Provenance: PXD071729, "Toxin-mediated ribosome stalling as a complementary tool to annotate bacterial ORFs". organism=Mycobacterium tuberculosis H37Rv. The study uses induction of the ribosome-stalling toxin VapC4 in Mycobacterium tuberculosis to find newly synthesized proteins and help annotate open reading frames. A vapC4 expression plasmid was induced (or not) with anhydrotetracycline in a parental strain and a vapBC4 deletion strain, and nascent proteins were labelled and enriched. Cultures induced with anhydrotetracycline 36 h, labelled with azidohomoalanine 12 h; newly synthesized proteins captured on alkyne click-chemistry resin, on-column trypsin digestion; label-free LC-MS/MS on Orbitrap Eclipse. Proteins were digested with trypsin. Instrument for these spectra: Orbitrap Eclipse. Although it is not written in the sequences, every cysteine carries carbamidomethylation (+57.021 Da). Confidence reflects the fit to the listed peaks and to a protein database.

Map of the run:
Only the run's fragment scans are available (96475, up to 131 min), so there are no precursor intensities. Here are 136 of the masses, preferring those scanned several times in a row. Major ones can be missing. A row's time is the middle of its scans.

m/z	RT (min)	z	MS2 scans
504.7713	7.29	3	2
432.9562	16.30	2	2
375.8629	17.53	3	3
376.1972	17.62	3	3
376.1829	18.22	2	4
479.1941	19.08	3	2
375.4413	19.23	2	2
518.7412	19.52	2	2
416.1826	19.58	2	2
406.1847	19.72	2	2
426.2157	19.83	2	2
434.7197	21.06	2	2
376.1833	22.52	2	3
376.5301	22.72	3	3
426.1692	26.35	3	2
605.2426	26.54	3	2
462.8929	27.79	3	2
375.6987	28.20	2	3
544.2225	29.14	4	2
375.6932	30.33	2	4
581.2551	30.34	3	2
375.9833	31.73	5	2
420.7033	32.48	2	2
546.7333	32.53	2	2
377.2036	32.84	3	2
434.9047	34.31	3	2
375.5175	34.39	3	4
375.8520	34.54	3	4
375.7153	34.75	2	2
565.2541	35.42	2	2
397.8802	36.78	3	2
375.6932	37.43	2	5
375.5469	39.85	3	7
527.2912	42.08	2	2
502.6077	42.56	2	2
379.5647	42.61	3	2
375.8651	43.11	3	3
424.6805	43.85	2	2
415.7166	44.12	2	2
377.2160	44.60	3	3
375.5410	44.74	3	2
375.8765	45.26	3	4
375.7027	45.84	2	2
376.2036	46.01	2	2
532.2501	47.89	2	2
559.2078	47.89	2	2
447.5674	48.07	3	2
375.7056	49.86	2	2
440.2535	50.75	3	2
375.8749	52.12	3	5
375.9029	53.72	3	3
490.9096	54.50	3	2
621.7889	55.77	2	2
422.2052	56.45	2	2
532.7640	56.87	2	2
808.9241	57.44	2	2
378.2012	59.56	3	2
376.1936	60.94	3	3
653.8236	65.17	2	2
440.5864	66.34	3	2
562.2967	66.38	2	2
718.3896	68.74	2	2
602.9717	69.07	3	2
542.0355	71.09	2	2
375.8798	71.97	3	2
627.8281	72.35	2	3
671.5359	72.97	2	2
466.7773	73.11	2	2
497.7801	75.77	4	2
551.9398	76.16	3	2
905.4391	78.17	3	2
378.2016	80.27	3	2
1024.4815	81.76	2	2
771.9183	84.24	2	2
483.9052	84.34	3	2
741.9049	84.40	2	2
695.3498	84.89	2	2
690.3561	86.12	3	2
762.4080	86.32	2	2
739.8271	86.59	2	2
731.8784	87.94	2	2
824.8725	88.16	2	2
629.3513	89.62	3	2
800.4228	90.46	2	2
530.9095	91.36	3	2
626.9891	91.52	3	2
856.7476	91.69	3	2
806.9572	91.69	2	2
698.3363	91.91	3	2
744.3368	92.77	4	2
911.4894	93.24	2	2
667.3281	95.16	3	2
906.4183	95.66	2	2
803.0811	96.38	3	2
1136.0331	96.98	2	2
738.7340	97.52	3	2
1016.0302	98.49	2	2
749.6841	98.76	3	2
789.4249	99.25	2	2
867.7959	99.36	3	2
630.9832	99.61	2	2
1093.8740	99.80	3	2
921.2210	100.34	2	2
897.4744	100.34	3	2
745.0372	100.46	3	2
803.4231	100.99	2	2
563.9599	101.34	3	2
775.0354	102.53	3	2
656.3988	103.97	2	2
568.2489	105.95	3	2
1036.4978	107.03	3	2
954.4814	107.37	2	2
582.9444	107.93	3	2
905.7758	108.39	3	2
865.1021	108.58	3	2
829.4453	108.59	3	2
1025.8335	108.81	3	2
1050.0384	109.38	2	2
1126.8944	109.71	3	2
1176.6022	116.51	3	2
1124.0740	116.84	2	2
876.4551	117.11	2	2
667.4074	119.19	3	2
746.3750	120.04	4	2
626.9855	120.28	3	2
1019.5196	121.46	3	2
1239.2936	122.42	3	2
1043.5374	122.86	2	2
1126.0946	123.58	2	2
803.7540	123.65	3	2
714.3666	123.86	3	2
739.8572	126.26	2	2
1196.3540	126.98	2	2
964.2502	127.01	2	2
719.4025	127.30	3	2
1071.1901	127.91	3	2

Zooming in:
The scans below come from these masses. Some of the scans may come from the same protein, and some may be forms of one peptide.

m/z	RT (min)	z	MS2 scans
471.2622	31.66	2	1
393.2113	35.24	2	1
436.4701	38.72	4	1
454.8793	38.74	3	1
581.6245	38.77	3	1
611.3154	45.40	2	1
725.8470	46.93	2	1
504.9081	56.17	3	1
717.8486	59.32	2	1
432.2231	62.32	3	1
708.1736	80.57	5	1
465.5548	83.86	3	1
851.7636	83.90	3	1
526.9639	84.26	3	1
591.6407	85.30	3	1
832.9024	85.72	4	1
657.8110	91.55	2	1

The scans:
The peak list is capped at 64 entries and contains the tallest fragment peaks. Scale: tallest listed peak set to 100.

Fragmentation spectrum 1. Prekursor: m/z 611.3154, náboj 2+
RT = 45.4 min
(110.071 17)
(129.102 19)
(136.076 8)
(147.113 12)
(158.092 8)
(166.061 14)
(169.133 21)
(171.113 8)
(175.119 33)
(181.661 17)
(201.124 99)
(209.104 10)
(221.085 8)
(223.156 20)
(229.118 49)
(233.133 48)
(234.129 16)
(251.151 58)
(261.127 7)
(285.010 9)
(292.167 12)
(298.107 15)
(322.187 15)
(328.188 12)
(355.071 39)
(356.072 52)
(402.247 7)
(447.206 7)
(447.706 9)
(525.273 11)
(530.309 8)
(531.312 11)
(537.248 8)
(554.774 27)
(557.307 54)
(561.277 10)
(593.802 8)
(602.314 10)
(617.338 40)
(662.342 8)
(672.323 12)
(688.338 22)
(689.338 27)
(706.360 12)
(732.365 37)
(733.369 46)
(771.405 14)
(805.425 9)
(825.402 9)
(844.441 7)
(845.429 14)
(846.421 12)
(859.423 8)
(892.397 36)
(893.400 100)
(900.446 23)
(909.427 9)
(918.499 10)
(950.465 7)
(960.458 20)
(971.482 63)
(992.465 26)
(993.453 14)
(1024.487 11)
Interpretation: LHAEVDGPIDR (confidence 99%)
Matched peaks:
(110.071 17) "immonium H"
(129.102 19) "?"
(136.076 8) "?"
(147.113 12) "?"
(158.092 8) "y1-NH3"
(166.061 14) "?"
(169.133 21) "?"
(171.113 8) "?"
(175.119 33) "y1"
(181.661 17) "?"
(201.124 99) "?"
(209.104 10) "?"
(221.085 8) "?"
(223.156 20) "a2"
(229.118 49) "?"
(233.133 48) "?"
(234.129 16) "?"
(251.151 58) "b2"
(261.127 7) "?"
(285.010 9) "?"
(292.167 12) "?"
(298.107 15) "?"
(322.187 15) "b3"
(328.188 12) "?"
(355.071 39) "?"
(356.072 52) "?"
(402.247 7) "?"
(447.206 7) "?"
(447.706 9) "?"
(525.273 11) "?"
(530.309 8) "?"
(531.312 11) "?"
(537.248 8) "?"
(554.774 27) "y10^2"
(557.307 54) "y5"
(561.277 10) "?"
(593.802 8) "?"
(602.314 10) "prec-H2O^2"
(617.338 40) "?"
(662.342 8) "?"
(672.323 12) "?"
(688.338 22) "?"
(689.338 27) "?"
(706.360 12) "?"
(732.365 37) "?"
(733.369 46) "?"
(771.405 14) "y7"
(805.425 9) "?"
(825.402 9) "?"
(844.441 7) "?"
(845.429 14) "?"
(846.421 12) "?"
(859.423 8) "?"
(892.397 36) "?"
(893.400 100) "?"
(900.446 23) "y8"
(909.427 9) "?"
(918.499 10) "?"
(950.465 7) "?"
(960.458 20) "?"
(971.482 63) "y9"
(992.465 26) "?"
(993.453 14) "?"
(1024.487 11) "?"
Likely also present: DLVCDSGAQVR [z=2] - b2 229.118, b3 328.188, y3 402.247, y5 530.309, y6 617.338, y7 732.365, y8 892.397

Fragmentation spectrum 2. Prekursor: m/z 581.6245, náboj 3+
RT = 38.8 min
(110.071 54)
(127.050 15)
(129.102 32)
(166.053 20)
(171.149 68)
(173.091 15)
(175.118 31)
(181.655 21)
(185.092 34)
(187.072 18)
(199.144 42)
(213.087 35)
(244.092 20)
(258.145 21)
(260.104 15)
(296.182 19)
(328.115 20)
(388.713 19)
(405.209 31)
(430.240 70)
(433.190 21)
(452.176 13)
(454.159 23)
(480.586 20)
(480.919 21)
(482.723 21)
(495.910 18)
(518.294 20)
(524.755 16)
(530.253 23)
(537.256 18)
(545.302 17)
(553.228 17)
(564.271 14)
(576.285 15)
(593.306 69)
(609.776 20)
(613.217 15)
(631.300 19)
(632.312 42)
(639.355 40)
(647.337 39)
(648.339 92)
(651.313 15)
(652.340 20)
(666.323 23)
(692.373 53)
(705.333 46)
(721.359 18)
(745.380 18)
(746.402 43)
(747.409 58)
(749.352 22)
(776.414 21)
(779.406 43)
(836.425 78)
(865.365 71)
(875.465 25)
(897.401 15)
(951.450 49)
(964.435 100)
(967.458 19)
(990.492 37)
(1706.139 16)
Interpretation: TSDHGDLLGAHGGLHQK (confidence 90%)
Matched peaks:
(110.071 54) "immonium H"
(127.050 15) "?"
(129.102 32) "y1-H2O"
(166.053 20) "?"
(171.149 68) "?"
(173.091 15) "?"
(175.118 31) "?"
(181.655 21) "?"
(185.092 34) "?"
(187.072 18) "?"
(199.144 42) "?"
(213.087 35) "?"
(244.092 20) "?"
(258.145 21) "y2-NH3"
(260.104 15) "?"
(296.182 19) "?"
(328.115 20) "?"
(388.713 19) "y7^2"
(405.209 31) "?"
(430.240 70) "?"
(433.190 21) "?"
(452.176 13) "?"
(454.159 23) "?"
(480.586 20) "y14^3"
(480.919 21) "y14^3+i"
(482.723 21) "?"
(495.910 18) "?"
(518.294 20) "?"
(524.755 16) "?"
(530.253 23) "?"
(537.256 18) "?"
(545.302 17) "?"
(553.228 17) "?"
(564.271 14) "?"
(576.285 15) "?"
(593.306 69) "?"
(609.776 20) "b13^2"
(613.217 15) "b6"
(631.300 19) "?"
(632.312 42) "?"
(639.355 40) "y6"
(647.337 39) "?"
(648.339 92) "?"
(651.313 15) "?"
(652.340 20) "?"
(666.323 23) "b14^2"
(692.373 53) "?"
(705.333 46) "?"
(721.359 18) "?"
(745.380 18) "?"
(746.402 43) "?"
(747.409 58) "?"
(749.352 22) "?"
(776.414 21) "y7"
(779.406 43) "?"
(836.425 78) "?"
(865.365 71) "?"
(875.465 25) "?"
(897.401 15) "?"
(951.450 49) "?"
(964.435 100) "?"
(967.458 19) "b10"
(990.492 37) "?"
(1706.139 16) "?"
Likely also present: DPDGSVYPSAR [z=2] - y1 175.118, b2 213.087, b3 328.115, y4 430.240, y5 593.306, y6 692.373, y7 779.406, y8 836.425, y9 951.450

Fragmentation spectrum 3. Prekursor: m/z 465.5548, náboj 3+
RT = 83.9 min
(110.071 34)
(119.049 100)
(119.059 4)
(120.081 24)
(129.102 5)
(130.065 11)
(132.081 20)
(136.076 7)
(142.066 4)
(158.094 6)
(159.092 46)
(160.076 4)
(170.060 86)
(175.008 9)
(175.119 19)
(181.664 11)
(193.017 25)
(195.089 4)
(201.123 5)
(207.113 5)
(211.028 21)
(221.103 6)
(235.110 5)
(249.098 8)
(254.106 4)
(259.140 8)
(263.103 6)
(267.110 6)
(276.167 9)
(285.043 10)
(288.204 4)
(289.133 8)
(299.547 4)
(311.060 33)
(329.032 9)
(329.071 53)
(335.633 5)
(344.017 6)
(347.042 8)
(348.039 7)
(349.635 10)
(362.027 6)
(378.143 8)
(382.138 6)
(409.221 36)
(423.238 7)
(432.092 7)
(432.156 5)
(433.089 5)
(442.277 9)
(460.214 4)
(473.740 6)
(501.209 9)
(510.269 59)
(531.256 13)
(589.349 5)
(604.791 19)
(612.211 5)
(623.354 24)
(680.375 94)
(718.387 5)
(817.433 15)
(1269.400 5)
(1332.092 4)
Interpretation: WFDEHGISFTR (confidence 99%)
Matched peaks:
(110.071 34) "immonium H"
(119.049 100) "?"
(119.059 4) "?"
(120.081 24) "immonium F"
(129.102 5) "?"
(130.065 11) "?"
(132.081 20) "?"
(136.076 7) "?"
(142.066 4) "?"
(158.094 6) "y1-NH3"
(159.092 46) "immonium W"
(160.076 4) "?"
(170.060 86) "?"
(175.008 9) "?"
(175.119 19) "y1"
(181.664 11) "?"
(193.017 25) "?"
(195.089 4) "internal-HG"
(201.123 5) "internal-IS"
(207.113 5) "internal-SF-CO"
(211.028 21) "?"
(221.103 6) "?"
(235.110 5) "internal-SF"
(249.098 8) "internal-EH-H2O"
(254.106 4) "?"
(259.140 8) "y2-NH3"
(263.103 6) "internal-FD"
(267.110 6) "internal-EH"
(276.167 9) "y2"
(285.043 10) "?"
(288.204 4) "?"
(289.133 8) "?"
(299.547 4) "?"
(311.060 33) "?"
(329.032 9) "?"
(329.071 53) "?"
(335.633 5) "?"
(344.017 6) "?"
(347.042 8) "?"
(348.039 7) "?"
(349.635 10) "?"
(362.027 6) "?"
(378.143 8) "?"
(382.138 6) "internal-DEH"
(409.221 36) "y7^2"
(423.238 7) "y3"
(432.092 7) "?"
(432.156 5) "?"
(433.089 5) "?"
(442.277 9) "?"
(460.214 4) "?"
(473.740 6) "y8^2"
(501.209 9) "?"
(510.269 59) "y4"
(531.256 13) "y9^2"
(589.349 5) "?"
(604.791 19) "y10^2"
(612.211 5) "?"
(623.354 24) "y5"
(680.375 94) "y6"
(718.387 5) "?"
(817.433 15) "y7"
(1269.400 5) "?"
(1332.092 4) "?"

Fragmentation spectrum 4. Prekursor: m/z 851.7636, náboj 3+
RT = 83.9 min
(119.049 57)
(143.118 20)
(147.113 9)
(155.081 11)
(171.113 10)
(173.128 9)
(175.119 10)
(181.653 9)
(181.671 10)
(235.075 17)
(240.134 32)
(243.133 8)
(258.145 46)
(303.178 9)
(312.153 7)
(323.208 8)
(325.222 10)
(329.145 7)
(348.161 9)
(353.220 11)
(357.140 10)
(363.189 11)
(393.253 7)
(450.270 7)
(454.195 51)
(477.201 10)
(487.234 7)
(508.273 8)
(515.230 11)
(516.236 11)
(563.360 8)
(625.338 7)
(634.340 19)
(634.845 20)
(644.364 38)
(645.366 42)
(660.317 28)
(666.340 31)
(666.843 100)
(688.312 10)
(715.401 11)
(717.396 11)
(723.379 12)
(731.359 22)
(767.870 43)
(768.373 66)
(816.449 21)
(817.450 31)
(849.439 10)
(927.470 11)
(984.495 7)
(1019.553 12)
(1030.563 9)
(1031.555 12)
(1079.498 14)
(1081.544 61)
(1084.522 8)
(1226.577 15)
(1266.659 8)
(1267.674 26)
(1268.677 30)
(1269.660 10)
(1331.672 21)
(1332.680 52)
Interpretation: not identified
Part of the spectrum fits: GISLPGM[+15.9949]NVTAPALSEK [z=2] - y1 147.113, b2 171.113, b3 258.145, y3 363.189, y6 644.364, y7 715.401, y8 816.449

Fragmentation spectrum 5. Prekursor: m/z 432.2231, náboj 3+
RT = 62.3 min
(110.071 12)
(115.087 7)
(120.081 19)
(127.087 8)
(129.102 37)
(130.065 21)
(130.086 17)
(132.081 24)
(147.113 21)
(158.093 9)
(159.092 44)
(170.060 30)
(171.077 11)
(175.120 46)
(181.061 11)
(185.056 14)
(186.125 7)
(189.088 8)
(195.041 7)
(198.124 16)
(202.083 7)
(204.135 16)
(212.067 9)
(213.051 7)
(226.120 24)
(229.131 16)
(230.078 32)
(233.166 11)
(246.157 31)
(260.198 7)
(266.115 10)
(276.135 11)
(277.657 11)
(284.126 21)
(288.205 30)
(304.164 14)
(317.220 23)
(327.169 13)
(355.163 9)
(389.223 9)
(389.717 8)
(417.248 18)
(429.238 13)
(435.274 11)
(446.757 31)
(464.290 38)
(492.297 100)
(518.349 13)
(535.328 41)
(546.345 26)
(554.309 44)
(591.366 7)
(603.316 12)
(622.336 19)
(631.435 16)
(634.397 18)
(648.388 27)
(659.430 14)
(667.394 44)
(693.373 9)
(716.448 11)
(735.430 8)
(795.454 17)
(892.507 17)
Interpretation: WTDPQLHELR (confidence 99%)
Matched peaks:
(110.071 12) "immonium H"
(115.087 7) "?"
(120.081 19) "?"
(127.087 8) "?"
(129.102 37) "?"
(130.065 21) "?"
(130.086 17) "?"
(132.081 24) "?"
(147.113 21) "?"
(158.093 9) "y1-NH3"
(159.092 44) "immonium W"
(170.060 30) "?"
(171.077 11) "?"
(175.120 46) "y1"
(181.061 11) "?"
(185.056 14) "?"
(186.125 7) "?"
(189.088 8) "?"
(195.041 7) "?"
(198.124 16) "?"
(202.083 7) "?"
(204.135 16) "?"
(212.067 9) "?"
(213.051 7) "?"
(226.120 24) "?"
(229.131 16) "?"
(230.078 32) "?"
(233.166 11) "?"
(246.157 31) "?"
(260.198 7) "?"
(266.115 10) "?"
(276.135 11) "?"
(277.657 11) "y4^2"
(284.126 21) "?"
(288.205 30) "y2"
(304.164 14) "?"
(317.220 23) "?"
(327.169 13) "?"
(355.163 9) "?"
(389.223 9) "y6-H2O^2"
(389.717 8) "y6-NH3^2"
(417.248 18) "y3"
(429.238 13) "?"
(435.274 11) "?"
(446.757 31) "y7^2"
(464.290 38) "?"
(492.297 100) "?"
(518.349 13) "?"
(535.328 41) "?"
(546.345 26) "?"
(554.309 44) "y4"
(591.366 7) "?"
(603.316 12) "?"
(622.336 19) "?"
(631.435 16) "?"
(634.397 18) "?"
(648.388 27) "?"
(659.430 14) "?"
(667.394 44) "y5"
(693.373 9) "?"
(716.448 11) "?"
(735.430 8) "?"
(795.454 17) "y6"
(892.507 17) "y7"
Likely also present: RLYLLGK [z=2] - y1 147.113, y2 204.135, y3 317.220, b4 546.345, b5 659.430, b6 716.448

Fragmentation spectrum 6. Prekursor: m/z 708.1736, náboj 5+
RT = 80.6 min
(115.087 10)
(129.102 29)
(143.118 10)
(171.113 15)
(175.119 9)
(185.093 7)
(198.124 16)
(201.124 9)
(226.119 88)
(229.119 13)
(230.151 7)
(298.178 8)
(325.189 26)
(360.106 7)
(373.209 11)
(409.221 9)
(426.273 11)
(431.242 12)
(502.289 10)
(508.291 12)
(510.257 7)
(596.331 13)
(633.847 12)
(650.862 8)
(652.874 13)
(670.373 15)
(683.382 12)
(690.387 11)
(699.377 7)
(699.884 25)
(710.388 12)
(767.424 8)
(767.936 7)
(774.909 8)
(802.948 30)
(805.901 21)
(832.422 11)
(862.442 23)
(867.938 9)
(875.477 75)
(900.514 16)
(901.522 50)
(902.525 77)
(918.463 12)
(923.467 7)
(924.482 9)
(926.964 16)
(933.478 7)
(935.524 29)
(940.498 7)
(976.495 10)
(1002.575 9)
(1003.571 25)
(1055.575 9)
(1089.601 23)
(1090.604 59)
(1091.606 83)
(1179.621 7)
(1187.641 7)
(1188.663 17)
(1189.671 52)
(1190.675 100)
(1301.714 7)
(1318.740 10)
Interpretation: SPLKPSPLDPPHVPAAPTADEDLSTKPAAQVAYR (confidence 99%)
Matched peaks:
(115.087 10) "?"
(129.102 29) "?"
(143.118 10) "?"
(171.113 15) "?"
(175.119 9) "y1"
(185.093 7) "b2"
(198.124 16) "?"
(201.124 9) "?"
(226.119 88) "?"
(229.119 13) "?"
(230.151 7) "?"
(298.178 8) "b3"
(325.189 26) "?"
(360.106 7) "internal-DED"
(373.209 11) "?"
(409.221 9) "y3"
(426.273 11) "b4"
(431.242 12) "internal-PPHV"
(502.289 10) "y9^2"
(508.291 12) "y4"
(510.257 7) "internal-PSPLD"
(596.331 13) "y11^2"
(633.847 12) "b12^2"
(650.862 8) "?"
(652.874 13) "y12^2"
(670.373 15) "?"
(683.382 12) "b13^2"
(690.387 11) "b7-NH3"
(699.377 7) "?"
(699.884 25) "?"
(710.388 12) "y13^2"
(767.424 8) "b15^2"
(767.936 7) "?"
(774.909 8) "y14^2"
(802.948 30) "b16^2"
(805.901 21) "?"
(832.422 11) "y15^2"
(862.442 23) "?"
(867.938 9) "y16^2"
(875.477 75) "y8"
(900.514 16) "?"
(901.522 50) "?"
(902.525 77) "?"
(918.463 12) "y17^2"
(923.467 7) "?"
(924.482 9) "?"
(926.964 16) "?"
(933.478 7) "?"
(935.524 29) "b9"
(940.498 7) "?"
(976.495 10) "y28^3"
(1002.575 9) "?"
(1003.571 25) "y9"
(1055.575 9) "?"
(1089.601 23) "?"
(1090.604 59) "?"
(1091.606 83) "?"
(1179.621 7) "prec^3"
(1187.641 7) "?"
(1188.663 17) "?"
(1189.671 52) "?"
(1190.675 100) "?"
(1301.714 7) "?"
(1318.740 10) "?"

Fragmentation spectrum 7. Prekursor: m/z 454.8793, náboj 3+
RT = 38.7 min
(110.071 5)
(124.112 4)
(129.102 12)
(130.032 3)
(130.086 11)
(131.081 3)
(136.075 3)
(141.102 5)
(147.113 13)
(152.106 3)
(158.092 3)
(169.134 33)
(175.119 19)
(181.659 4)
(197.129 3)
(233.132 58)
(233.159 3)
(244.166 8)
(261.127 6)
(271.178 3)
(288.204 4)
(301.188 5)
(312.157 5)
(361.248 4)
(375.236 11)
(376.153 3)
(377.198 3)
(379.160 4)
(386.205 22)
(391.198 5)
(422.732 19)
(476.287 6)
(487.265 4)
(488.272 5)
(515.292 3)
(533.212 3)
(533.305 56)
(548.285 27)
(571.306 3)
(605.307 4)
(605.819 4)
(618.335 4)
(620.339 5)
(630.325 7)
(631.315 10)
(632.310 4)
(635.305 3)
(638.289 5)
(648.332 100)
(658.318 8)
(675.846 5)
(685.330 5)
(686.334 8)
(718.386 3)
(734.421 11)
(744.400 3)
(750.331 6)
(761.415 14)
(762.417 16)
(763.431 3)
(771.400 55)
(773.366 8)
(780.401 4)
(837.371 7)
Interpretation: HLATNGMGGDAYR (confidence 30%)
Matched peaks:
(110.071 5) "immonium H"
(124.112 4) "?"
(129.102 12) "?"
(130.032 3) "?"
(130.086 11) "?"
(131.081 3) "?"
(136.075 3) "immonium Y"
(141.102 5) "?"
(147.113 13) "?"
(152.106 3) "?"
(158.092 3) "y1-NH3"
(169.134 33) "?"
(175.119 19) "y1"
(181.659 4) "?"
(197.129 3) "?"
(233.132 58) "?"
(233.159 3) "?"
(244.166 8) "?"
(261.127 6) "?"
(271.178 3) "?"
(288.204 4) "?"
(301.188 5) "?"
(312.157 5) "?"
(361.248 4) "?"
(375.236 11) "?"
(376.153 3) "?"
(377.198 3) "?"
(379.160 4) "?"
(386.205 22) "?"
(391.198 5) "?"
(422.732 19) "?"
(476.287 6) "?"
(487.265 4) "?"
(488.272 5) "?"
(515.292 3) "?"
(533.212 3) "?"
(533.305 56) "?"
(548.285 27) "?"
(571.306 3) "?"
(605.307 4) "?"
(605.819 4) "?"
(618.335 4) "?"
(620.339 5) "?"
(630.325 7) "?"
(631.315 10) "?"
(632.310 4) "?"
(635.305 3) "?"
(638.289 5) "y6"
(648.332 100) "?"
(658.318 8) "?"
(675.846 5) "?"
(685.330 5) "?"
(686.334 8) "?"
(718.386 3) "?"
(734.421 11) "?"
(744.400 3) "?"
(750.331 6) "?"
(761.415 14) "?"
(762.417 16) "?"
(763.431 3) "?"
(771.400 55) "?"
(773.366 8) "?"
(780.401 4) "?"
(837.371 7) "?"
Likely also present: M[+15.9949]IDGTSLR [z=2] - b2 261.127, y2 288.204, y3 375.236, b3 376.153, y5 533.305, y6 648.332, y7 761.415

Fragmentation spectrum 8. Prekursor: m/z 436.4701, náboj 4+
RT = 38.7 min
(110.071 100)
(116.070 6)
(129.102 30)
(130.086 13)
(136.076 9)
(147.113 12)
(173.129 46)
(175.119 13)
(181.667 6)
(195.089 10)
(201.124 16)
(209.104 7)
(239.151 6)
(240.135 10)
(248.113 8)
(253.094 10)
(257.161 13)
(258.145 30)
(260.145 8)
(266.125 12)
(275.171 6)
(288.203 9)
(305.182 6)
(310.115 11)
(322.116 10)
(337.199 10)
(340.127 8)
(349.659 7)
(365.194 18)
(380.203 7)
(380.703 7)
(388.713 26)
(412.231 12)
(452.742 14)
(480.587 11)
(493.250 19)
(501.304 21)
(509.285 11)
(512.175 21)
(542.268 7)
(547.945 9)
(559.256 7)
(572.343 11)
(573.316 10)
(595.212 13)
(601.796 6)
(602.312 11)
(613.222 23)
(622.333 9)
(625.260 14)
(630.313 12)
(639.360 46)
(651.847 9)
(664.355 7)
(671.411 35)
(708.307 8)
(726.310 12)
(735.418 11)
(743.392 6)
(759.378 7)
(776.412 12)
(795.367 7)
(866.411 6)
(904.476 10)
Same neutral mass as scan 2, at another charge and at about the same time. Recurring here: scan 2's b6, y6, y7, y7^2 and y14^3.
Interpretation: TSDHGDLLGAHGGLHQK (confidence 99%)
Matched peaks:
(110.071 100) "immonium H"
(116.070 6) "?"
(129.102 30) "y1-H2O"
(130.086 13) "y1-NH3"
(136.076 9) "?"
(147.113 12) "y1"
(173.129 46) "?"
(175.119 13) "?"
(181.667 6) "?"
(195.089 10) "internal-HG"
(201.124 16) "?"
(209.104 7) "internal-AH"
(239.151 6) "?"
(240.135 10) "?"
(248.113 8) "?"
(253.094 10) "internal-DH"
(257.161 13) "y2-H2O"
(258.145 30) "y2-NH3"
(260.145 8) "?"
(266.125 12) "internal-HQ"
(275.171 6) "y2"
(288.203 9) "?"
(305.182 6) "?"
(310.115 11) "internal-DHG"
(322.116 10) "internal-SDH-H2O"
(337.199 10) "?"
(340.127 8) "internal-SDH"
(349.659 7) "?"
(365.194 18) "internal-HGGL"
(380.203 7) "y7-NH3^2"
(380.703 7) "?"
(388.713 26) "y7^2"
(412.231 12) "y3"
(452.742 14) "y9^2"
(480.587 11) "y14^3"
(493.250 19) "?"
(501.304 21) "?"
(509.285 11) "y10^2"
(512.175 21) "?"
(542.268 7) "?"
(547.945 9) "y16^3"
(559.256 7) "?"
(572.343 11) "?"
(573.316 10) "?"
(595.212 13) "b6-H2O"
(601.796 6) "?"
(602.312 11) "?"
(613.222 23) "b6"
(622.333 9) "y6-NH3"
(625.260 14) "?"
(630.313 12) "?"
(639.360 46) "y6"
(651.847 9) "y13^2"
(664.355 7) "?"
(671.411 35) "?"
(708.307 8) "b7-H2O"
(726.310 12) "b7"
(735.418 11) "?"
(743.392 6) "?"
(759.378 7) "y7-NH3"
(776.412 12) "y7"
(795.367 7) "?"
(866.411 6) "?"
(904.476 10) "y9"

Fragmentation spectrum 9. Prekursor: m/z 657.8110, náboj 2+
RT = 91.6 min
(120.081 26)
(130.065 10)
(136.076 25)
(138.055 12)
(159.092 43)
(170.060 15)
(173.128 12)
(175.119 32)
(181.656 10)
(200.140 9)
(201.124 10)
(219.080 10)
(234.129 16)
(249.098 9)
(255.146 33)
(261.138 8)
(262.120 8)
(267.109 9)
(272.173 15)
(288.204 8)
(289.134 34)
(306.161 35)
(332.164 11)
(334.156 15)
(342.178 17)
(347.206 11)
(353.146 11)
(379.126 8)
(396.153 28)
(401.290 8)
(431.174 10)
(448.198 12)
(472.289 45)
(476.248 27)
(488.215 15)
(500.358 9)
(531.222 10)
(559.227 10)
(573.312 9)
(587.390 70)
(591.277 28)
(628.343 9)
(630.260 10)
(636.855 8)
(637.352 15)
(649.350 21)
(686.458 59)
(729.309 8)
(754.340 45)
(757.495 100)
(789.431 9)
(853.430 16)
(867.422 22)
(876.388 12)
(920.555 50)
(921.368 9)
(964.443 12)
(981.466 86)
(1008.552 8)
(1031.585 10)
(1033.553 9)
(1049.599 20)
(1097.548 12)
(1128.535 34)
Interpretation: WFNLYDEATR (confidence 99%)
Matched peaks:
(120.081 26) "immonium F"
(130.065 10) "?"
(136.076 25) "immonium Y"
(138.055 12) "?"
(159.092 43) "immonium W"
(170.060 15) "?"
(173.128 12) "?"
(175.119 32) "y1"
(181.656 10) "?"
(200.140 9) "?"
(201.124 10) "?"
(219.080 10) "?"
(234.129 16) "?"
(249.098 9) "?"
(255.146 33) "?"
(261.138 8) "?"
(262.120 8) "?"
(267.109 9) "?"
(272.173 15) "?"
(288.204 8) "?"
(289.134 34) "?"
(306.161 35) "a2"
(332.164 11) "?"
(334.156 15) "b2"
(342.178 17) "?"
(347.206 11) "y3"
(353.146 11) "?"
(379.126 8) "?"
(396.153 28) "?"
(401.290 8) "?"
(431.174 10) "b3-NH3"
(448.198 12) "b3"
(472.289 45) "?"
(476.248 27) "y4"
(488.215 15) "?"
(500.358 9) "?"
(531.222 10) "?"
(559.227 10) "?"
(573.312 9) "?"
(587.390 70) "?"
(591.277 28) "y5"
(628.343 9) "?"
(630.260 10) "?"
(636.855 8) "?"
(637.352 15) "?"
(649.350 21) "?"
(686.458 59) "?"
(729.309 8) "?"
(754.340 45) "y6"
(757.495 100) "?"
(789.431 9) "?"
(853.430 16) "?"
(867.422 22) "y7"
(876.388 12) "?"
(920.555 50) "?"
(921.368 9) "?"
(964.443 12) "y8-NH3"
(981.466 86) "y8"
(1008.552 8) "?"
(1031.585 10) "?"
(1033.553 9) "?"
(1049.599 20) "?"
(1097.548 12) "?"
(1128.535 34) "y9"

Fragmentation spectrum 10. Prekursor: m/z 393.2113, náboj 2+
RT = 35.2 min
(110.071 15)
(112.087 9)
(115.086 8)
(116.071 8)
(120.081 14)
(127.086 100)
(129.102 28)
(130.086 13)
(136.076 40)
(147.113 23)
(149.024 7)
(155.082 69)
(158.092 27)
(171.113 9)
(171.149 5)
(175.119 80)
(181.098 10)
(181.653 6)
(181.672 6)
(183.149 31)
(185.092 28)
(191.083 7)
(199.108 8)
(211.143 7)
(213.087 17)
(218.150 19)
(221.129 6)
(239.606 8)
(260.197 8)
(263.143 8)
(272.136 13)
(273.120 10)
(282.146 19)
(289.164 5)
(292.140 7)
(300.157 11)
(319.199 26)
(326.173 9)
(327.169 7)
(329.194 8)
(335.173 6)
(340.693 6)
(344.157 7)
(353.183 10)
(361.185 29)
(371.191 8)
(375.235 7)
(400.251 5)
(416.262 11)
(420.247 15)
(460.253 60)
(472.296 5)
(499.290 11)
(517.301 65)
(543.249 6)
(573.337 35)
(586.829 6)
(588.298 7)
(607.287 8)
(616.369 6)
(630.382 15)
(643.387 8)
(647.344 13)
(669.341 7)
Interpretation: DPLVADR (confidence 90%)
Matched peaks:
(110.071 15) "?"
(112.087 9) "immonium R-NH3"
(115.086 8) "?"
(116.071 8) "?"
(120.081 14) "?"
(127.086 100) "?"
(129.102 28) "?"
(130.086 13) "?"
(136.076 40) "?"
(147.113 23) "?"
(149.024 7) "?"
(155.082 69) "?"
(158.092 27) "y1-NH3"
(171.113 9) "?"
(171.149 5) "?"
(175.119 80) "y1"
(181.098 10) "?"
(181.653 6) "?"
(181.672 6) "?"
(183.149 31) "?"
(185.092 28) "a2"
(191.083 7) "?"
(199.108 8) "?"
(211.143 7) "?"
(213.087 17) "b2"
(218.150 19) "?"
(221.129 6) "?"
(239.606 8) "?"
(260.197 8) "?"
(263.143 8) "?"
(272.136 13) "y2-H2O"
(273.120 10) "y2-NH3"
(282.146 19) "?"
(289.164 5) "?"
(292.140 7) "?"
(300.157 11) "?"
(319.199 26) "?"
(326.173 9) "b3"
(327.169 7) "?"
(329.194 8) "?"
(335.173 6) "?"
(340.693 6) "?"
(344.157 7) "y3-NH3"
(353.183 10) "?"
(361.185 29) "y3"
(371.191 8) "?"
(375.235 7) "?"
(400.251 5) "?"
(416.262 11) "?"
(420.247 15) "?"
(460.253 60) "y4"
(472.296 5) "?"
(499.290 11) "?"
(517.301 65) "?"
(543.249 6) "?"
(573.337 35) "y5"
(586.829 6) "?"
(588.298 7) "?"
(607.287 8) "?"
(616.369 6) "?"
(630.382 15) "?"
(643.387 8) "?"
(647.344 13) "?"
(669.341 7) "?"
Likely also present: GPLPTTAK [z=2] - y1 147.113, b2 155.082, y2 218.150, y3 319.199, y4 420.247, y5 517.301, y6 630.382

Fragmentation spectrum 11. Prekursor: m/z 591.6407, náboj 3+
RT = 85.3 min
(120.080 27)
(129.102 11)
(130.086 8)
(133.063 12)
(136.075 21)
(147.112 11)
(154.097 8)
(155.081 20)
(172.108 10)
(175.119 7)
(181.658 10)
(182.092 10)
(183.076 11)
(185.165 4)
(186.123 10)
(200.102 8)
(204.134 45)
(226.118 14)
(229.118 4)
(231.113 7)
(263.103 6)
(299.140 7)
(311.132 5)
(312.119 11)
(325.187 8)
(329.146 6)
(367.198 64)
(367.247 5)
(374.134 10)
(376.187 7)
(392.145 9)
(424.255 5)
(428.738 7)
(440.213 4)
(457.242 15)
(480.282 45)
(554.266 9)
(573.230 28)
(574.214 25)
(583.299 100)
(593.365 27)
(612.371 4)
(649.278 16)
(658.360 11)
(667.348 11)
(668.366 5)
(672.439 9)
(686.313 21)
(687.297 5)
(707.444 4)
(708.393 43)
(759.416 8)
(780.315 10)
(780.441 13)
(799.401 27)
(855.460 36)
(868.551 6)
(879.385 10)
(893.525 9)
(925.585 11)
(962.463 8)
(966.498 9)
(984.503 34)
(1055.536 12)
Interpretation: ANRPDIIIVMTDEER selected as M+1 (confidence 85%)
Matched peaks:
(120.080 27) "?"
(129.102 11) "?"
(130.086 8) "?"
(133.063 12) "?"
(136.075 21) "?"
(147.112 11) "?"
(154.097 8) "?"
(155.081 20) "?"
(172.108 10) "?"
(175.119 7) "y1"
(181.658 10) "?"
(182.092 10) "?"
(183.076 11) "?"
(185.165 4) "?"
(186.123 10) "?"
(200.102 8) "?"
(204.134 45) "?"
(226.118 14) "?"
(229.118 4) "?"
(231.113 7) "?"
(263.103 6) "?"
(299.140 7) "?"
(311.132 5) "?"
(312.119 11) "?"
(325.187 8) "?"
(329.146 6) "?"
(367.198 64) "?"
(367.247 5) "?"
(374.134 10) "?"
(376.187 7) "?"
(392.145 9) "?"
(424.255 5) "?"
(428.738 7) "?"
(440.213 4) "?"
(457.242 15) "?"
(480.282 45) "?"
(554.266 9) "b5"
(573.230 28) "?"
(574.214 25) "?"
(583.299 100) "?"
(593.365 27) "?"
(612.371 4) "?"
(649.278 16) "y5"
(658.360 11) "?"
(667.348 11) "b6"
(668.366 5) "?"
(672.439 9) "?"
(686.313 21) "?"
(687.297 5) "?"
(707.444 4) "?"
(708.393 43) "?"
(759.416 8) "?"
(780.315 10) "y6"
(780.441 13) "b7"
(799.401 27) "b14^2"
(855.460 36) "?"
(868.551 6) "?"
(879.385 10) "y7"
(893.525 9) "b8"
(925.585 11) "?"
(962.463 8) "?"
(966.498 9) "?"
(984.503 34) "?"
(1055.536 12) "?"

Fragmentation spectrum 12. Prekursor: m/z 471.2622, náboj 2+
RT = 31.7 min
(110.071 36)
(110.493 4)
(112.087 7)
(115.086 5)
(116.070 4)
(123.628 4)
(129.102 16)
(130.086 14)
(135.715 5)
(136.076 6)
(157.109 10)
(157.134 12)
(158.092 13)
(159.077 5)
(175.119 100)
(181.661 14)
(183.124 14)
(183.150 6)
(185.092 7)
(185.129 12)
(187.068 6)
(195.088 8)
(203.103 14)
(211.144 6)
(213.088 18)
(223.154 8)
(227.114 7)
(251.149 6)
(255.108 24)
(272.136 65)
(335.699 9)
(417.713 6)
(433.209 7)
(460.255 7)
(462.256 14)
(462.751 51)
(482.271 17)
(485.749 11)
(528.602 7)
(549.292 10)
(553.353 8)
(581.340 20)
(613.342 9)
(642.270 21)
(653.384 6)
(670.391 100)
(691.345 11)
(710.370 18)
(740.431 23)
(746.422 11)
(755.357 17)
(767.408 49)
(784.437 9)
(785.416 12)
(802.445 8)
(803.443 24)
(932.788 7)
Compared with scan 10, the neutral mass is about 156.10 Da heavier. Shared peaks include scan 10's y1 and y4. Shifted by that mass: that scan's b3 to 482.271 (b4 here).
Interpretation: RDPLVADR (confidence 99%)
Matched peaks:
(110.071 36) "?"
(110.493 4) "?"
(112.087 7) "immonium R-NH3"
(115.086 5) "?"
(116.070 4) "?"
(123.628 4) "?"
(129.102 16) "?"
(130.086 14) "?"
(135.715 5) "?"
(136.076 6) "?"
(157.109 10) "y1-H2O"
(157.134 12) "?"
(158.092 13) "y1-NH3"
(159.077 5) "?"
(175.119 100) "y1"
(181.661 14) "?"
(183.124 14) "?"
(183.150 6) "internal-PL-CO"
(185.092 7) "internal-DP-CO"
(185.129 12) "?"
(187.068 6) "?"
(195.088 8) "?"
(203.103 14) "?"
(211.144 6) "internal-PL"
(213.088 18) "internal-DP"
(223.154 8) "?"
(227.114 7) "?"
(251.149 6) "?"
(255.108 24) "b2-NH3"
(272.136 65) "b2"
(335.699 9) "y6^2"
(417.713 6) "?"
(433.209 7) "?"
(460.255 7) "y4"
(462.256 14) "prec-H2O^2"
(462.751 51) "prec-NH3^2"
(482.271 17) "b4"
(485.749 11) "?"
(528.602 7) "?"
(549.292 10) "?"
(553.353 8) "?"
(581.340 20) "b5"
(613.342 9) "?"
(642.270 21) "?"
(653.384 6) "?"
(670.391 100) "y6"
(691.345 11) "?"
(710.370 18) "?"
(740.431 23) "?"
(746.422 11) "?"
(755.357 17) "?"
(767.408 49) "b7"
(784.437 9) "?"
(785.416 12) "y7"
(802.445 8) "?"
(803.443 24) "?"
(932.788 7) "?"

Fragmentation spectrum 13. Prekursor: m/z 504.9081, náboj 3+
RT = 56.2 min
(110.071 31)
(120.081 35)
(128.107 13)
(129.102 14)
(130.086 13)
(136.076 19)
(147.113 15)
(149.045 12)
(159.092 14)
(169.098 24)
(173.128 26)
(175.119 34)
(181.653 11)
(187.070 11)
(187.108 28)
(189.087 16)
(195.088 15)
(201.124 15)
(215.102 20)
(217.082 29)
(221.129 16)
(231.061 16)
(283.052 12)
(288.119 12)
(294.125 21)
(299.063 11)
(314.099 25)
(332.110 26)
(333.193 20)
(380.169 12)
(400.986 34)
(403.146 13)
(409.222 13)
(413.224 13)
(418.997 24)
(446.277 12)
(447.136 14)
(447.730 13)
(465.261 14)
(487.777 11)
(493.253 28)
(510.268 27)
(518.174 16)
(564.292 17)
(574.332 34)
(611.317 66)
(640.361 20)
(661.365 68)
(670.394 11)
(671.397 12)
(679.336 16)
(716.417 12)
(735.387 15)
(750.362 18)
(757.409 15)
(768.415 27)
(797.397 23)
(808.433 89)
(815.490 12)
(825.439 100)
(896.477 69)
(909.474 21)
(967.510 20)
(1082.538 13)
Interpretation: VDDTDAAGGAGHLWK (confidence 99%)
Matched peaks:
(110.071 31) "immonium H"
(120.081 35) "?"
(128.107 13) "?"
(129.102 14) "y1-H2O"
(130.086 13) "y1-NH3"
(136.076 19) "?"
(147.113 15) "y1"
(149.045 12) "?"
(159.092 14) "immonium W"
(169.098 24) "?"
(173.128 26) "?"
(175.119 34) "?"
(181.653 11) "?"
(187.070 11) "?"
(187.108 28) "a2"
(189.087 16) "?"
(195.088 15) "?"
(201.124 15) "?"
(215.102 20) "b2"
(217.082 29) "?"
(221.129 16) "?"
(231.061 16) "?"
(283.052 12) "?"
(288.119 12) "internal-TDA"
(294.125 21) "?"
(299.063 11) "?"
(314.099 25) "internal-DDT-H2O"
(332.110 26) "internal-DDT"
(333.193 20) "y2"
(380.169 12) "?"
(400.986 34) "?"
(403.146 13) "internal-DTDA"
(409.222 13) "?"
(413.224 13) "y8^2"
(418.997 24) "?"
(446.277 12) "y3"
(447.136 14) "internal-DDTD"
(447.730 13) "?"
(465.261 14) "?"
(487.777 11) "?"
(493.253 28) "?"
(510.268 27) "?"
(518.174 16) "?"
(564.292 17) "?"
(574.332 34) "?"
(611.317 66) "?"
(640.361 20) "y5"
(661.365 68) "?"
(670.394 11) "?"
(671.397 12) "?"
(679.336 16) "?"
(716.417 12) "?"
(735.387 15) "?"
(750.362 18) "?"
(757.409 15) "?"
(768.415 27) "y7"
(797.397 23) "?"
(808.433 89) "?"
(815.490 12) "?"
(825.439 100) "y8"
(896.477 69) "y9"
(909.474 21) "?"
(967.510 20) "y10"
(1082.538 13) "y11"
Likely also present: VTFSGTQLR [z=2] - y1 175.119, b2 201.124, y5 574.332, y6 661.365, y7 808.433, y8 909.474

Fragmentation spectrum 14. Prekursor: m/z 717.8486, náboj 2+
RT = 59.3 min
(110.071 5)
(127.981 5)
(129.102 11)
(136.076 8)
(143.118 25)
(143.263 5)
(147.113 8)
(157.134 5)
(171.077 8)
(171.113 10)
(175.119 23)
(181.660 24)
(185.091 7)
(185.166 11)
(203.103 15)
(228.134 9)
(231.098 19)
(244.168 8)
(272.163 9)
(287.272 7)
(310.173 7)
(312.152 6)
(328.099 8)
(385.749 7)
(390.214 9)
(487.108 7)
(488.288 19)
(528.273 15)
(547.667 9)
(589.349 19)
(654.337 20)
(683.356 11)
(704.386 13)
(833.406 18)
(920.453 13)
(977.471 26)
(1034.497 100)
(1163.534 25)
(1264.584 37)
Interpretation: AVTEGGSEDAMLVR (confidence 99%)
Matched peaks:
(110.071 5) "?"
(127.981 5) "?"
(129.102 11) "?"
(136.076 8) "?"
(143.118 25) "a2"
(143.263 5) "?"
(147.113 8) "?"
(157.134 5) "?"
(171.077 8) "?"
(171.113 10) "b2"
(175.119 23) "y1"
(181.660 24) "?"
(185.091 7) "?"
(185.166 11) "?"
(203.103 15) "internal-TE-CO"
(228.134 9) "?"
(231.098 19) "internal-TE"
(244.168 8) "a3"
(272.163 9) "b3"
(287.272 7) "?"
(310.173 7) "?"
(312.152 6) "?"
(328.099 8) "?"
(385.749 7) "?"
(390.214 9) "?"
(487.108 7) "?"
(488.288 19) "?"
(528.273 15) "?"
(547.667 9) "?"
(589.349 19) "y5"
(654.337 20) "?"
(683.356 11) "?"
(704.386 13) "y6"
(833.406 18) "y7"
(920.453 13) "y8"
(977.471 26) "y9"
(1034.497 100) "y10"
(1163.534 25) "y11"
(1264.584 37) "y12"

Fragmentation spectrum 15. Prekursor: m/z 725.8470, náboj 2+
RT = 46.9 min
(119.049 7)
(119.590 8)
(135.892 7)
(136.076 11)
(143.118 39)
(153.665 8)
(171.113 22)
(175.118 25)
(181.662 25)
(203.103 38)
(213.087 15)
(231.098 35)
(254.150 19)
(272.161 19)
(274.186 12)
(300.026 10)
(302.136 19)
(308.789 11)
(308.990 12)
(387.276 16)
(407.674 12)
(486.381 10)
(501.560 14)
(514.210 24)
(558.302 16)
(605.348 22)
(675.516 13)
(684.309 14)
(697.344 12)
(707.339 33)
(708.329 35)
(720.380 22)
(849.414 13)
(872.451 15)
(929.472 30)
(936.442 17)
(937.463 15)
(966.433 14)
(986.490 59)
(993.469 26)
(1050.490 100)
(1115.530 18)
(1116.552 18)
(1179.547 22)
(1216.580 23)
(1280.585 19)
Against scan 14, this peptide measures about 16.00 Da heavier. The peaks in common include that scan's b2, b3 and y1. Moved by the same mass: scan 14's y5 to 605.348, y6 to 720.380, y7 to 849.414, y8 to 936.442, y9 to 993.469.
Interpretation: AVTEGGSEDAM[+15.9949]LVR (confidence 99%)
Matched peaks:
(119.049 7) "?"
(119.590 8) "?"
(135.892 7) "?"
(136.076 11) "?"
(143.118 39) "a2"
(153.665 8) "?"
(171.113 22) "b2"
(175.118 25) "y1"
(181.662 25) "?"
(203.103 38) "internal-TE-CO"
(213.087 15) "internal-TE-H2O"
(231.098 35) "internal-TE"
(254.150 19) "b3-H2O"
(272.161 19) "b3"
(274.186 12) "y2"
(300.026 10) "?"
(302.136 19) "?"
(308.789 11) "?"
(308.990 12) "?"
(387.276 16) "y3"
(407.674 12) "?"
(486.381 10) "?"
(501.560 14) "?"
(514.210 24) "?"
(558.302 16) "?"
(605.348 22) "y5"
(675.516 13) "?"
(684.309 14) "?"
(697.344 12) "?"
(707.339 33) "?"
(708.329 35) "?"
(720.380 22) "y6"
(849.414 13) "y7"
(872.451 15) "y8-CH4SO"
(929.472 30) "y9-CH4SO"
(936.442 17) "y8"
(937.463 15) "?"
(966.433 14) "?"
(986.490 59) "y10-CH4SO"
(993.469 26) "y9"
(1050.490 100) "y10"
(1115.530 18) "y11-CH4SO"
(1116.552 18) "?"
(1179.547 22) "y11"
(1216.580 23) "y12-CH4SO"
(1280.585 19) "y12"

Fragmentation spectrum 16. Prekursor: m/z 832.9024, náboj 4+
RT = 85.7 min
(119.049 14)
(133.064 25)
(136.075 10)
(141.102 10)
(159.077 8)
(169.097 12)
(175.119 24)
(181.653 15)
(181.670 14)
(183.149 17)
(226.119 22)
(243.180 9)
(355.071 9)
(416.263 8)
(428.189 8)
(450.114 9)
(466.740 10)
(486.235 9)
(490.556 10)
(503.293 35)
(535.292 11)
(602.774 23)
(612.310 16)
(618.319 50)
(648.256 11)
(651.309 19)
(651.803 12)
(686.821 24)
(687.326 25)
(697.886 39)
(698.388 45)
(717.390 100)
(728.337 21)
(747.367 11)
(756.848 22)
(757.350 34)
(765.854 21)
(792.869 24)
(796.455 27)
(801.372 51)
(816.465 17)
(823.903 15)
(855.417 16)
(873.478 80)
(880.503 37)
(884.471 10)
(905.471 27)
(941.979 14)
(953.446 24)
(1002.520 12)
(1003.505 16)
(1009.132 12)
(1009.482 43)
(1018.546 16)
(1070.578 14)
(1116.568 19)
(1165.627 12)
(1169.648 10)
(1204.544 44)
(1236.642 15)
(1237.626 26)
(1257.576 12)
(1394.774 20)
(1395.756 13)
Interpretation: WHISHADLEDPATGAPLATNDNEGVVDSAAVR (confidence 90%)
Matched peaks:
(119.049 14) "?"
(133.064 25) "?"
(136.075 10) "?"
(141.102 10) "internal-PA-CO"
(159.077 8) "internal-TG"
(169.097 12) "internal-PA"
(175.119 24) "y1"
(181.653 15) "?"
(181.670 14) "?"
(183.149 17) "?"
(226.119 22) "internal-GAP"
(243.180 9) "?"
(355.071 9) "?"
(416.263 8) "y4"
(428.189 8) "?"
(450.114 9) "?"
(466.740 10) "?"
(486.235 9) "?"
(490.556 10) "?"
(503.293 35) "y5"
(535.292 11) "?"
(602.774 23) "b10^2"
(612.310 16) "?"
(618.319 50) "y6"
(648.256 11) "?"
(651.309 19) "?"
(651.803 12) "?"
(686.821 24) "b12^2"
(687.326 25) "b12^2+i"
(697.886 39) "?"
(698.388 45) "?"
(717.390 100) "y7"
(728.337 21) "b13-H2O^2"
(747.367 11) "?"
(756.848 22) "b14-H2O^2"
(757.350 34) "b14-H2O^2+i"
(765.854 21) "b14^2"
(792.869 24) "?"
(796.455 27) "?"
(801.372 51) "b15^2"
(816.465 17) "y8"
(823.903 15) "?"
(855.417 16) "?"
(873.478 80) "y9"
(880.503 37) "?"
(884.471 10) "?"
(905.471 27) "?"
(941.979 14) "?"
(953.446 24) "?"
(1002.520 12) "y10"
(1003.505 16) "?"
(1009.132 12) "?"
(1009.482 43) "?"
(1018.546 16) "?"
(1070.578 14) "?"
(1116.568 19) "y11"
(1165.627 12) "?"
(1169.648 10) "?"
(1204.544 44) "b10"
(1236.642 15) "?"
(1237.626 26) "?"
(1257.576 12) "?"
(1394.774 20) "?"
(1395.756 13) "?"

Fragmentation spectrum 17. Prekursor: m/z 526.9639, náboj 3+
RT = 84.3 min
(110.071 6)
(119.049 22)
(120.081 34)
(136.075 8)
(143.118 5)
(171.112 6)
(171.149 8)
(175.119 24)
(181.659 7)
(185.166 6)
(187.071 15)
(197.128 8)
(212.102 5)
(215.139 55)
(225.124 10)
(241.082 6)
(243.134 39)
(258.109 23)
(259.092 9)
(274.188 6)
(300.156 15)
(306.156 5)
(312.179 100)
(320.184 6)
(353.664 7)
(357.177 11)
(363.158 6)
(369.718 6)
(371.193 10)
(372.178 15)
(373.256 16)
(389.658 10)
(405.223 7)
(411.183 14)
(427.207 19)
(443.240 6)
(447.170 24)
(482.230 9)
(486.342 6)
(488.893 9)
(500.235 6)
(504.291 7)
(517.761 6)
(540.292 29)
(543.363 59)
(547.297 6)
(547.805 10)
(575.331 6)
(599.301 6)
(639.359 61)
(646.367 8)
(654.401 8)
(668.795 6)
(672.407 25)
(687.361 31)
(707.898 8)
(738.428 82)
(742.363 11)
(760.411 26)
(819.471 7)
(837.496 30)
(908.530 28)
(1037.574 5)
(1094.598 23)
Interpretation: VPAHVAANFEGLVVR (confidence 99%)
Matched peaks:
(110.071 6) "immonium H"
(119.049 22) "?"
(120.081 34) "immonium F"
(136.075 8) "?"
(143.118 5) "?"
(171.112 6) "?"
(171.149 8) "?"
(175.119 24) "y1"
(181.659 7) "?"
(185.166 6) "?"
(187.071 15) "?"
(197.128 8) "b2"
(212.102 5) "?"
(215.139 55) "?"
(225.124 10) "?"
(241.082 6) "?"
(243.134 39) "?"
(258.109 23) "?"
(259.092 9) "?"
(274.188 6) "y2"
(300.156 15) "internal-EGL"
(306.156 5) "internal-PAH"
(312.179 100) "?"
(320.184 6) "?"
(353.664 7) "?"
(357.177 11) "?"
(363.158 6) "?"
(369.718 6) "?"
(371.193 10) "?"
(372.178 15) "?"
(373.256 16) "y3"
(389.658 10) "?"
(405.223 7) "b4"
(411.183 14) "?"
(427.207 19) "?"
(443.240 6) "?"
(447.170 24) "?"
(482.230 9) "?"
(486.342 6) "y4"
(488.893 9) "?"
(500.235 6) "?"
(504.291 7) "b5"
(517.761 6) "?"
(540.292 29) "?"
(543.363 59) "y5"
(547.297 6) "internal-PAHVAA"
(547.805 10) "?"
(575.331 6) "b6"
(599.301 6) "?"
(639.359 61) "?"
(646.367 8) "b7"
(654.401 8) "y6-H2O"
(668.795 6) "?"
(672.407 25) "y6"
(687.361 31) "?"
(707.898 8) "?"
(738.428 82) "?"
(742.363 11) "?"
(760.411 26) "b8"
(819.471 7) "y7"
(837.496 30) "?"
(908.530 28) "?"
(1037.574 5) "?"
(1094.598 23) "?"
Likely also present: IEELGEAVVVIDHR [z=3] - b2 243.134, y2 312.179, b3 372.178, y3 427.207, y4 540.292, y5 639.359, y6 738.428, b7 742.363, y7 837.496, y8 908.530, y9 1037.574, y10 1094.598

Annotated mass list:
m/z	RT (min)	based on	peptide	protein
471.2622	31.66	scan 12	RDPLVADR	atsF
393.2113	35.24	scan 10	DPLVADR	atsF
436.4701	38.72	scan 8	TSDHGDLLGAHGGLHQK	atsF
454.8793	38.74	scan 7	HLATNGMGGDAYR (only a guess)	atsF, if the peptide is right
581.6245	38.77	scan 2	TSDHGDLLGAHGGLHQK	atsF
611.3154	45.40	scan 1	LHAEVDGPIDR	atsF
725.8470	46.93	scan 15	AVTEGGSEDAM[+15.9949]LVR	atsF
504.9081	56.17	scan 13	VDDTDAAGGAGHLWK	atsF
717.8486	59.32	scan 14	AVTEGGSEDAMLVR	atsF
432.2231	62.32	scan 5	WTDPQLHELR	atsF
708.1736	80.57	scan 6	SPLKPSPLDPPHVPAAPTADEDLSTKPAAQVAYR	atsF
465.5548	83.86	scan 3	WFDEHGISFTR	atsF
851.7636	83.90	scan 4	no label	-
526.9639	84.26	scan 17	VPAHVAANFEGLVVR	atsF
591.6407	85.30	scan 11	ANRPDIIIVMTDEER selected as M+1	atsF
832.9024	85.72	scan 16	WHISHADLEDPATGAPLATNDNEGVVDSAAVR	atsF
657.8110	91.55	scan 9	WFNLYDEATR	atsF

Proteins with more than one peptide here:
- Scans 1, 2, 3, 5, 6, 8, 9, 10, 11, 12, 13, 14, 15, 16 and 17: 13 peptides of Possible hydrolase (atsF, Q6MX15). These scans cover residues 2-16, 39-49, 118-149, 182-189, 234-267, 298-308, 312-352, 464-493 and 547-556 of its 603 residues. Scan 7 may belong here too.